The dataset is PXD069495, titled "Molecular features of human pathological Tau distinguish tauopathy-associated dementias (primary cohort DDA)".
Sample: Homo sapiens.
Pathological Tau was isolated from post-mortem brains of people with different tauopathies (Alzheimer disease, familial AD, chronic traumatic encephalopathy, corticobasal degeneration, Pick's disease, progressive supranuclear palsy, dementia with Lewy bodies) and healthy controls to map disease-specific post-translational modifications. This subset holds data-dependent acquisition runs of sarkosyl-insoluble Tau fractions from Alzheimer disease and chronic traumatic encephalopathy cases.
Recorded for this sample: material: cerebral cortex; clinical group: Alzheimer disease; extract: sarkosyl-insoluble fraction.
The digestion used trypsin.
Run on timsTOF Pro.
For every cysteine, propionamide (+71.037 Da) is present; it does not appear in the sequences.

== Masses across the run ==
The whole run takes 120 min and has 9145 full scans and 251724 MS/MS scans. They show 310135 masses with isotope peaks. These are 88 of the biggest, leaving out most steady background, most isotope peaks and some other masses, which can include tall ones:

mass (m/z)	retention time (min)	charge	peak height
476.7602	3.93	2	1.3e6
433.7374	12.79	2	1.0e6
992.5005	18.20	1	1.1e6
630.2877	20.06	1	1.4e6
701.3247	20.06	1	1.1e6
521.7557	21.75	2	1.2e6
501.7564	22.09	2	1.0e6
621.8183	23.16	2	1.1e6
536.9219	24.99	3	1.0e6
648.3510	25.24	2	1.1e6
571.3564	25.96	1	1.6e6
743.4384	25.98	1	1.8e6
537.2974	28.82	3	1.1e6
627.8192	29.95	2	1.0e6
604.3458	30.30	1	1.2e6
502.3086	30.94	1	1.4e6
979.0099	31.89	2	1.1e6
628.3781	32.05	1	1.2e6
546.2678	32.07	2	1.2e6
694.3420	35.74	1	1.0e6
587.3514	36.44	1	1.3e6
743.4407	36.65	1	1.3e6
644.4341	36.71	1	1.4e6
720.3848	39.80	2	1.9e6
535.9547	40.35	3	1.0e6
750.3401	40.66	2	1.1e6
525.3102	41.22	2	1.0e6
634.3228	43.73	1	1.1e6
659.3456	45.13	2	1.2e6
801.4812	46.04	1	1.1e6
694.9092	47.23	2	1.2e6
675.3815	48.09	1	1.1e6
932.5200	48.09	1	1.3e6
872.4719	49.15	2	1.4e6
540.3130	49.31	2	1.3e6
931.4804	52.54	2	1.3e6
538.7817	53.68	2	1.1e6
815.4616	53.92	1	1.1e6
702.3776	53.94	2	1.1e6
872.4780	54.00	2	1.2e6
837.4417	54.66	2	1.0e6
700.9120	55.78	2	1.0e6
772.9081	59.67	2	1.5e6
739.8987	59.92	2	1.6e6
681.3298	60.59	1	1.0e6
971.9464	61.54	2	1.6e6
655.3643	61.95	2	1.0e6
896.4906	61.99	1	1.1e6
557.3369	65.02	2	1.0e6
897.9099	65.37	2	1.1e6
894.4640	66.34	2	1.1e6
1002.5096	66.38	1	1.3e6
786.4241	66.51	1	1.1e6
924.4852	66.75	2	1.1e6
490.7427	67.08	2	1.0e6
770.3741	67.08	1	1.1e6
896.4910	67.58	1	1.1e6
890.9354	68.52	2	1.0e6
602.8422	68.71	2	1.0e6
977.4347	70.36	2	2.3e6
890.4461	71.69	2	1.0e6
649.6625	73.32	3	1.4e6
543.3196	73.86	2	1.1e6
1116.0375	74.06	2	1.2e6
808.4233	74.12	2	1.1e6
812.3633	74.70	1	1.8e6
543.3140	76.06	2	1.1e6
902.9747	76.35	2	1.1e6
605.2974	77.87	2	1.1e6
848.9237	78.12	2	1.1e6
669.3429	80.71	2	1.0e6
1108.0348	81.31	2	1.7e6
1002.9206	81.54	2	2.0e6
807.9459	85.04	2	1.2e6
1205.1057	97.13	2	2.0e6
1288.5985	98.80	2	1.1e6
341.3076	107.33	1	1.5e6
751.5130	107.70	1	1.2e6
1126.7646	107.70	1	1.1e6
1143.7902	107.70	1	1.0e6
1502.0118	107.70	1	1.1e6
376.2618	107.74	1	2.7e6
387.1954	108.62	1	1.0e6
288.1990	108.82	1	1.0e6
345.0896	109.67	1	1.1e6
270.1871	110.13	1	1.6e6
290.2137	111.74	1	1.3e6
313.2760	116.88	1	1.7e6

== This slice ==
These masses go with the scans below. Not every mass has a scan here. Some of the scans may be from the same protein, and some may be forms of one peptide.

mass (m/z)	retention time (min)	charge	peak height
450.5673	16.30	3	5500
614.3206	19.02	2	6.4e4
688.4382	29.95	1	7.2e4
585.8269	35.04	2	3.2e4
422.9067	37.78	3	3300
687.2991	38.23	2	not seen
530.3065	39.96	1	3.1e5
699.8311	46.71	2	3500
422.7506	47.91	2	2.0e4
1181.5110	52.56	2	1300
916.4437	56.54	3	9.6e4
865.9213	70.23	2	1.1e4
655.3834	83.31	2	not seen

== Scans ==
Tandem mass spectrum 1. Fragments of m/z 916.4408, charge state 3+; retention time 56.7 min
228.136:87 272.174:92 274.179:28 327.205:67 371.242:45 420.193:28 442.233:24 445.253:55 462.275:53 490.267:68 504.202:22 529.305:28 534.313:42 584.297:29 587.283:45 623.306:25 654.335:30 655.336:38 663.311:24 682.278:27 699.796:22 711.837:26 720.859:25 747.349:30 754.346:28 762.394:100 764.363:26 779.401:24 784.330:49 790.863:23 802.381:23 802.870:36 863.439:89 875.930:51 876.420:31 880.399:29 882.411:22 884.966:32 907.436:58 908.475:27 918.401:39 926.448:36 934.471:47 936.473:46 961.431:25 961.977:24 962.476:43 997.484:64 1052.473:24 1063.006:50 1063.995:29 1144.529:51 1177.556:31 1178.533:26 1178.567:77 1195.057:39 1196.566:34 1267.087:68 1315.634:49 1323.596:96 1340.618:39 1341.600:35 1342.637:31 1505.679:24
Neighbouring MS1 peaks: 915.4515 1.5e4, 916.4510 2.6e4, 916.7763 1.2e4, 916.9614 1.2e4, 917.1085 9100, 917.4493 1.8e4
Best hit: TIGSTYMAATGLSAVPSQEHSQEPER
Conf.: confident, 98%
Other possibilities: none
From: Adenylate cyclase type 2 (ADCY2, Q08462)
Assigned peaks:
- 442.233: b5-H2O
- 623.306: b6
- 711.837: y12 2+
- 747.349: y13 2+
- 754.346: b7
- 790.863: y14 2+
- 875.930: y16 2+
- 882.411: y7
- 926.448: y17 2+
- 961.977: y18 2+
- 962.476: y18 2+ isotope
- 997.484: b10
- 1063.006: y20 2+
- 1144.529: y21 2+
- 1195.057: y22 2+
- 1267.087: y24 2+
- 1323.596: y11
Looks chimeric with: INVYYNEATGGNYVPR/2 at m/z 915.44, with b2 228.136, y2 272.174, b3 327.205, y3 371.242, b4 490.267, y7 762.394, y8 863.439, y9 934.471, y11 1177.556, y12 1340.618

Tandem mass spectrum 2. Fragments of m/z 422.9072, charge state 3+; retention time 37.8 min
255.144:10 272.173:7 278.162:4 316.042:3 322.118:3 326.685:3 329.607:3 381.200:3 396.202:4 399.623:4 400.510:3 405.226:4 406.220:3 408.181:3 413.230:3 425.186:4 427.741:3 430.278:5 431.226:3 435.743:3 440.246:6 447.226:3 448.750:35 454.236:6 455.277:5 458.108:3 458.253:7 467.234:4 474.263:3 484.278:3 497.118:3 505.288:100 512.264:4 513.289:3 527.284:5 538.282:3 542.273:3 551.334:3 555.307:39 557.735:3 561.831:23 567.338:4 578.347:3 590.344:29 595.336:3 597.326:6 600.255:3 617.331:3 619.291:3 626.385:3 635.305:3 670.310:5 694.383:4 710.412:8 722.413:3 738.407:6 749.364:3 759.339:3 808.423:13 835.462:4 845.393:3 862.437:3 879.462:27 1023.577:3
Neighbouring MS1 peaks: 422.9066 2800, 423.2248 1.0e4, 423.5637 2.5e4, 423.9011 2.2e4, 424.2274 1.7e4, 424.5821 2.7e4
Best hit: SGIIANRPWPR
Conf.: confident, 99%
Other possibilities: none
From: Adenylate cyclase type 2 (ADCY2, Q08462)
Assigned peaks:
- 255.144: y2-NH3
- 272.173: y2
- 413.230: y6 2+
- 440.246: y3-H2O
- 448.750: y7 2+
- 455.277: int. IANR
- 458.253: y3
- 505.288: y8 2+
- 538.282: y4-NH3
- 555.307: y4
- 561.831: y9 2+
- 590.344: y10 2+
- 694.383: y5-NH3
- 808.423: y6-NH3
- 879.462: y7-NH3

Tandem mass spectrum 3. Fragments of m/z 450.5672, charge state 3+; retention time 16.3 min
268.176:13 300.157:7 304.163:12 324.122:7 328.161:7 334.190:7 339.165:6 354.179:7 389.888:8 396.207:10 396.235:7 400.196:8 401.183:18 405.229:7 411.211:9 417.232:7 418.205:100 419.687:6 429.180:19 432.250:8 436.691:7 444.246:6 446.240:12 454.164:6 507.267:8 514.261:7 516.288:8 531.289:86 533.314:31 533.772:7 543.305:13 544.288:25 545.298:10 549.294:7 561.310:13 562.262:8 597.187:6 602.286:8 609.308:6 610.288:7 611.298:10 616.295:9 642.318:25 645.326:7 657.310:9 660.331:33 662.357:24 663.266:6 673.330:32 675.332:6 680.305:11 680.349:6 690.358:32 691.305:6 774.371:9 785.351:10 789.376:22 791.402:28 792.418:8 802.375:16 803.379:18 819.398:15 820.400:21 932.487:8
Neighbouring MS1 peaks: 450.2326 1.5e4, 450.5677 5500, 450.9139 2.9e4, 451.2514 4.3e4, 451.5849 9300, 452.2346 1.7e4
Best hit: KRFEEELNER
Conf.: confident, 99%
Other possibilities: none
From: Adenylate cyclase type 2 (ADCY2, Q08462)
Assigned peaks:
- 268.176: b2-NH3
- 304.163: y2
- 400.196: y3-H2O
- 401.183: y3-NH3
- 418.205: y3
- 514.261: y4-NH3
- 531.289: y4
- 543.305: b4-H2O
- 544.288: b4-NH3
- 561.310: b4
- 562.262: int. RFEE
- 602.286: y9-H2O 2+
- 611.298: y9 2+
- 642.318: y5-H2O
- 660.331: y5
- 673.330: b5-NH3
- 690.358: b5
- 789.376: y6
- 791.402: a6
- 802.375: b6-NH3
- 819.398: b6
- 932.487: b7

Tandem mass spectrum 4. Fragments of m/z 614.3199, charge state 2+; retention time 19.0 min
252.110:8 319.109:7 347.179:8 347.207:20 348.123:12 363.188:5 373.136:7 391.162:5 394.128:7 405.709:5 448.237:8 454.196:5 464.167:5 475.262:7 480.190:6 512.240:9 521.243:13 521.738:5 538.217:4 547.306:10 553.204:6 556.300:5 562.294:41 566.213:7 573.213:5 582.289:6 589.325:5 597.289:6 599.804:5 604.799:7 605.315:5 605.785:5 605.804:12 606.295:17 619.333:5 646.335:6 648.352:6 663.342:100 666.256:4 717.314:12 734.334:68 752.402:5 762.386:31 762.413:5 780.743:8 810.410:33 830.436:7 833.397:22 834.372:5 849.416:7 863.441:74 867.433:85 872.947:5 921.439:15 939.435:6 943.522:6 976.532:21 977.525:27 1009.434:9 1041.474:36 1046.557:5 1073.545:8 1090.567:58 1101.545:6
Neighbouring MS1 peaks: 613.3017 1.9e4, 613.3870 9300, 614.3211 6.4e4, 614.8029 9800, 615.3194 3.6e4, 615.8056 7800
Best hit: HNITNTVVCR
Conf.: confident, 99%
Other possibilities: none
From: Oxysterol-binding protein-related protein 11 (OSBPL11, Q9BXB4)
Assigned peaks:
- 252.110: b2
- 347.179: b3-H2O
- 448.237: y3
- 547.306: y4
- 605.315: p-H2O 2+
- 605.804: p-NH3 2+
- 648.352: y5
- 762.386: y6
- 863.441: y7
- 976.532: y8
- 1073.545: y9-NH3
- 1090.567: y9

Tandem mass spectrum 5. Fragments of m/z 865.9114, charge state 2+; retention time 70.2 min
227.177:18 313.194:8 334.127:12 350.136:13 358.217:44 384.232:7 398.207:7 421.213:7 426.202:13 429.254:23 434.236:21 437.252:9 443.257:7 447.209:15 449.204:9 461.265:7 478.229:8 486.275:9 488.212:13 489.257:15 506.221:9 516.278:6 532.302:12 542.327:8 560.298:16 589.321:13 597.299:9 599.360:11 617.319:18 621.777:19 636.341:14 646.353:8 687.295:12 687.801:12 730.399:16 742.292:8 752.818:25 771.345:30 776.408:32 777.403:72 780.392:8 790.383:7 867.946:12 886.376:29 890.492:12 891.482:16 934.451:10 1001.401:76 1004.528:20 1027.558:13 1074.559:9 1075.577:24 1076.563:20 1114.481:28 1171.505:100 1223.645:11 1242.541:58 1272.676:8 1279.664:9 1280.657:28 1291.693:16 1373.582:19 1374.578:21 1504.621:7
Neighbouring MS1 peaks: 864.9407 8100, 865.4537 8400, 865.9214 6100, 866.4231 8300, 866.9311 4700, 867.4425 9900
Best hit: LLMMAGIDDCYTSAR
Conf.: confident, 99%
Other possibilities: none
From: Small ribosomal subunit protein uS5 (RPS2, P15880)
Assigned peaks:
- 227.177: b2
- 334.127: int. MMA
- 358.217: b3
- 434.236: y4
- 447.209: int. LMMA
- 461.265: a4
- 489.257: b4
- 532.302: a5
- 560.298: b5
- 589.321: a6
- 597.299: y5
- 617.319: b6
- 621.777: y11 2+
- 687.295: y12 2+
- 687.801: y12 2+ isotope
- 730.399: b7
- 752.818: y13 2+
- 771.345: y6
- 886.376: y7
- 1001.401: y8
- 1114.481: y9
- 1171.505: y10
- 1242.541: y11
- 1373.582: y12
- 1374.578: y12 isotope
- 1504.621: y13

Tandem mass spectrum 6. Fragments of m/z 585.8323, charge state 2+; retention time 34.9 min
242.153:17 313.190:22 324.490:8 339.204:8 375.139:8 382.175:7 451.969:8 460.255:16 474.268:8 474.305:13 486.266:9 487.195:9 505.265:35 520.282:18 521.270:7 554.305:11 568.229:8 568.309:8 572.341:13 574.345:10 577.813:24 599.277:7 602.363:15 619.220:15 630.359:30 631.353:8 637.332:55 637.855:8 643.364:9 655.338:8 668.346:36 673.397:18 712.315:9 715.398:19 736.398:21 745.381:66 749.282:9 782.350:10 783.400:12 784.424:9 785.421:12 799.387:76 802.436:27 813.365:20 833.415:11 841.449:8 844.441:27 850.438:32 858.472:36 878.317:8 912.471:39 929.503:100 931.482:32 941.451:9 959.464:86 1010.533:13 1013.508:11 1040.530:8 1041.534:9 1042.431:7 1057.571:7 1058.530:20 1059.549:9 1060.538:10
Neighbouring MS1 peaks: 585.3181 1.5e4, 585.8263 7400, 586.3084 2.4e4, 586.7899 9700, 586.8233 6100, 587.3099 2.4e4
Best hit: IQAIDGINAQK
Conf.: confident, 99%
Other possibilities: none
From: Adenylate cyclase type 2 (ADCY2, Q08462)
Assigned peaks:
- 242.153: b2
- 313.190: b3
- 460.255: y4
- 520.282: y10-H2O 2+
- 630.359: y6
- 745.381: y7
- 841.449: y8-NH3
- 858.472: y8
- 912.471: y9-NH3
- 929.503: y9
- 1040.530: y10-NH3
- 1041.534: y10-NH3 isotope
- 1057.571: y10

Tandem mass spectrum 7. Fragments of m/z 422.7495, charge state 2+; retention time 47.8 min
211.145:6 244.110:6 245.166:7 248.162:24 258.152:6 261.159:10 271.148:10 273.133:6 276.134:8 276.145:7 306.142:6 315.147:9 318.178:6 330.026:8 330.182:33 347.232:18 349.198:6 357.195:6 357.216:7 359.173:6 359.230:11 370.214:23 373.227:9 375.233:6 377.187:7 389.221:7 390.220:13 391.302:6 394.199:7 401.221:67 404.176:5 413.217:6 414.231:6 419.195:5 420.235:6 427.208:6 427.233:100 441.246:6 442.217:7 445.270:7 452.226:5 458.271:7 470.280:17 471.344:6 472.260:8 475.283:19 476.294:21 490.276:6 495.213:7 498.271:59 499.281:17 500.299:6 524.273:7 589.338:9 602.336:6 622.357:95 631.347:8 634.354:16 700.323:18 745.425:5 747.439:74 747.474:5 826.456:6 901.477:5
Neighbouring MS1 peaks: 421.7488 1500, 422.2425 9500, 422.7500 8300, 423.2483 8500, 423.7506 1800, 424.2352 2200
Best hit: AAQVAKEK
Conf.: tentative, 50%
Other possibilities: AVQAAGVTK - doubtful, 5%
The evidence is split between these peptides.
Assigned peaks, assuming the first:
- 370.214: b4
- 414.231: p-NH3 2+
- 441.246: b5
- 475.283: y4

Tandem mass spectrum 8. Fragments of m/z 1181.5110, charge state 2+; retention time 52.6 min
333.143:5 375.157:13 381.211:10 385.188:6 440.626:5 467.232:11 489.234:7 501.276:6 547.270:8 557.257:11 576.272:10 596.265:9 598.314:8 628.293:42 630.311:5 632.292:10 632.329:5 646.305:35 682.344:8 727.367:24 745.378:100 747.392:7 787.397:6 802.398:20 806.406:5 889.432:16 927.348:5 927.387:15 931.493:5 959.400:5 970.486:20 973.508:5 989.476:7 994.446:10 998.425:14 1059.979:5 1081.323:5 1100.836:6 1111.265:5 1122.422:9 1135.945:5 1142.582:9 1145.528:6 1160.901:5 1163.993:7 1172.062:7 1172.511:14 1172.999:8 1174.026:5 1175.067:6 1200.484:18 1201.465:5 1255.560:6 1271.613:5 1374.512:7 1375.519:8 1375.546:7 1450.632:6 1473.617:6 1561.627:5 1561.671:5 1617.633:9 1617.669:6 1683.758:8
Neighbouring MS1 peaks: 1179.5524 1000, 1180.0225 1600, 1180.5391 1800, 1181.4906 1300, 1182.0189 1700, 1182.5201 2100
Best hit: SGTELSAVGSVCSDADCQEYAK
Conf.: fairly confident, 90%
Other possibilities: none
From: E3 ubiquitin-protein ligase MYCBP2 (MYCBP2, O75592)
Assigned peaks:
- 375.157: b4
- 381.211: y3
- 557.257: b6-H2O
- 628.293: b7-H2O
- 646.305: b7
- 727.367: b8-H2O
- 745.378: b8
- 802.398: b9
- 889.432: b10
- 927.387: y7
- 970.486: b11-H2O
- 994.446: y18 2+
- 998.425: y8
- 1172.511: p-H2O 2+
- 1172.999: p-NH3 2+
- 1200.484: y10
- 1374.512: y11
- 1375.519: y11 isotope
- 1473.617: y12
- 1617.669: y14

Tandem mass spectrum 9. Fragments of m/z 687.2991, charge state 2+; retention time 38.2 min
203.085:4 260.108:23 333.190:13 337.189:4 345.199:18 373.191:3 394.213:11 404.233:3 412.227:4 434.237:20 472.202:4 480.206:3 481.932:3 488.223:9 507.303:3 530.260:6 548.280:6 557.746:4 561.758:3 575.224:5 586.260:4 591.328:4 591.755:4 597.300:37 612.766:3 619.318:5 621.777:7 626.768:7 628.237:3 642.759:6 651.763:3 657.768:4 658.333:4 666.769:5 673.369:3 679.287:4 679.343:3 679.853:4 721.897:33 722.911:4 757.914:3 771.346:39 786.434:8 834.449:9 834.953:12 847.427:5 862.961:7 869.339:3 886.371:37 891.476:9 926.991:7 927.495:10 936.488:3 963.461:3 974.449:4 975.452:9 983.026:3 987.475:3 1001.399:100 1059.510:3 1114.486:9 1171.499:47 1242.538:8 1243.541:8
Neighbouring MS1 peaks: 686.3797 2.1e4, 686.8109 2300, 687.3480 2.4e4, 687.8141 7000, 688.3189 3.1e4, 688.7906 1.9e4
Against scan 5, the neutral mass is about 357.22 Da lighter. Recurring here: scan 5's y5, y6, y7, y8, y9, y10, y11 and y11 2+.
Best hit: MAGIDDCYTSAR
Conf.: confident, 99%
Other possibilities: none
From: Small ribosomal subunit protein uS5 (RPS2, P15880)
Assigned peaks:
- 203.085: b2
- 260.108: b3
- 333.190: y3
- 345.199: a4
- 373.191: b4
- 434.237: y4
- 488.223: b5
- 557.746: y9 2+
- 586.260: y10 2+
- 597.300: y5
- 612.766: y11-H2O 2+
- 621.777: y11 2+
- 771.346: y6
- 869.339: y7-NH3
- 886.371: y7
- 1001.399: y8
- 1114.486: y9
- 1171.499: y10
- 1242.538: y11
- 1243.541: y11 isotope

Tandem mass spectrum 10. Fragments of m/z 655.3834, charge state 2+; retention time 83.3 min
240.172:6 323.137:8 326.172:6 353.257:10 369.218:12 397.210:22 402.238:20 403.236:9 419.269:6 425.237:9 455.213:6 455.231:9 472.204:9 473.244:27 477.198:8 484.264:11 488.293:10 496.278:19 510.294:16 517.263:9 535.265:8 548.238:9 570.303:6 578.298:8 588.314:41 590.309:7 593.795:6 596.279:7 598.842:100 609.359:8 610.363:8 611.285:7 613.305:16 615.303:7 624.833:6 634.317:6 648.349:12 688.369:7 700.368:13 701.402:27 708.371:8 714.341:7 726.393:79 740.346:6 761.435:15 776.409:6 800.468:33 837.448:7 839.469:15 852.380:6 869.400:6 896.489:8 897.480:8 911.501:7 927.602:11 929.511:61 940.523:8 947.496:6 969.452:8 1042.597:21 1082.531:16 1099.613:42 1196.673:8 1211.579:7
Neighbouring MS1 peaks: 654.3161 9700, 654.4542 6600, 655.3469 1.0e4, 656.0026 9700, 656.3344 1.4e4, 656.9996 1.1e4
Best hit: LPGIEVLWTGPK
Conf.: confident, 99%
Other possibilities: none
From: Protein O-GlcNAcase (OGA, O60502)
Assigned peaks:
- 240.172: a3
- 397.210: int. PGIE
- 402.238: y4
- 496.278: int. PGIEV
- 510.294: b5
- 570.303: y5-H2O
- 588.314: y5
- 598.842: y11 2+
- 609.359: b6
- 701.402: y6
- 800.468: y7
- 911.501: y8-H2O
- 929.511: y8
- 1042.597: y9
- 1099.613: y10
- 1196.673: y11

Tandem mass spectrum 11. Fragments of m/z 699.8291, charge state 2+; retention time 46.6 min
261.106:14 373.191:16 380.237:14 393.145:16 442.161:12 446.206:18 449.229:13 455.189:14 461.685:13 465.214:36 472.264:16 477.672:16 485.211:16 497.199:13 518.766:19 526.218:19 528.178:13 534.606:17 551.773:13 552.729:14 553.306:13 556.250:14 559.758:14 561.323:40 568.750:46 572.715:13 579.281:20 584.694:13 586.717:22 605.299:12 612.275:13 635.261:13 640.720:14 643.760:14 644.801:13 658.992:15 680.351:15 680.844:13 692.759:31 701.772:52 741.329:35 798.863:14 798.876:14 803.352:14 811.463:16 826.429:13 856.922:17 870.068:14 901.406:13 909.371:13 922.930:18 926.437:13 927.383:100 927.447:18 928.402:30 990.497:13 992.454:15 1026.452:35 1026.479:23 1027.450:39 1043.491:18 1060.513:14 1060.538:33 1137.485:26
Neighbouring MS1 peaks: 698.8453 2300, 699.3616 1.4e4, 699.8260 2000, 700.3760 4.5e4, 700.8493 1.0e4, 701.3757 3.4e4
Best hit: LMQVGEEFCGSK
Conf.: fairly confident, 90%
Other possibilities: none
From: Syndetin (VPS50, Q96JG6)
Assigned peaks:
- 373.191: b3
- 455.189: y8-H2O 2+
- 465.214: y4
- 472.264: b4
- 568.750: y10-H2O 2+
- 612.275: y5
- 741.329: y6
- 909.371: y8-H2O
- 927.383: y8
- 1026.452: y9
- 1027.450: y9 isotope
- 1137.485: y10-NH3

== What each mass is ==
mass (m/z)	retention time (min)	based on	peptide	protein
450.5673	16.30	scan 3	KRFEEELNER	ADCY2
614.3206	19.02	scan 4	HNITNTVVCR	OSBPL11
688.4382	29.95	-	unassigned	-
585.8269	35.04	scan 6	IQAIDGINAQK	ADCY2
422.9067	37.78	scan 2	SGIIANRPWPR	ADCY2
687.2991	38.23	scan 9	MAGIDDCYTSAR	RPS2
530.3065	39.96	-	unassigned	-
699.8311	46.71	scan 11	LMQVGEEFCGSK	VPS50
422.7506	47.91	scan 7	AAQVAKEK (uncertain)	-
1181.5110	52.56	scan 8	SGTELSAVGSVCSDADCQEYAK	MYCBP2
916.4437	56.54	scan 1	TIGSTYMAATGLSAVPSQEHSQEPER	ADCY2
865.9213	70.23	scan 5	LLMMAGIDDCYTSAR	RPS2
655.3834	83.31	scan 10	LPGIEVLWTGPK	OGA

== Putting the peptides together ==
- Scans 1, 2, 3 and 6: 4 peptides of Adenylate cyclase type 2 (ADCY2, Q08462). These scans cover residues 547-556, 558-568, 669-679 and 940-965 of its 1091 residues.
- Scans 5 and 9: 2 peptides of Small ribosomal subunit protein uS5 (RPS2, P15880). These scans cover residues 213-227 of its 293 residues.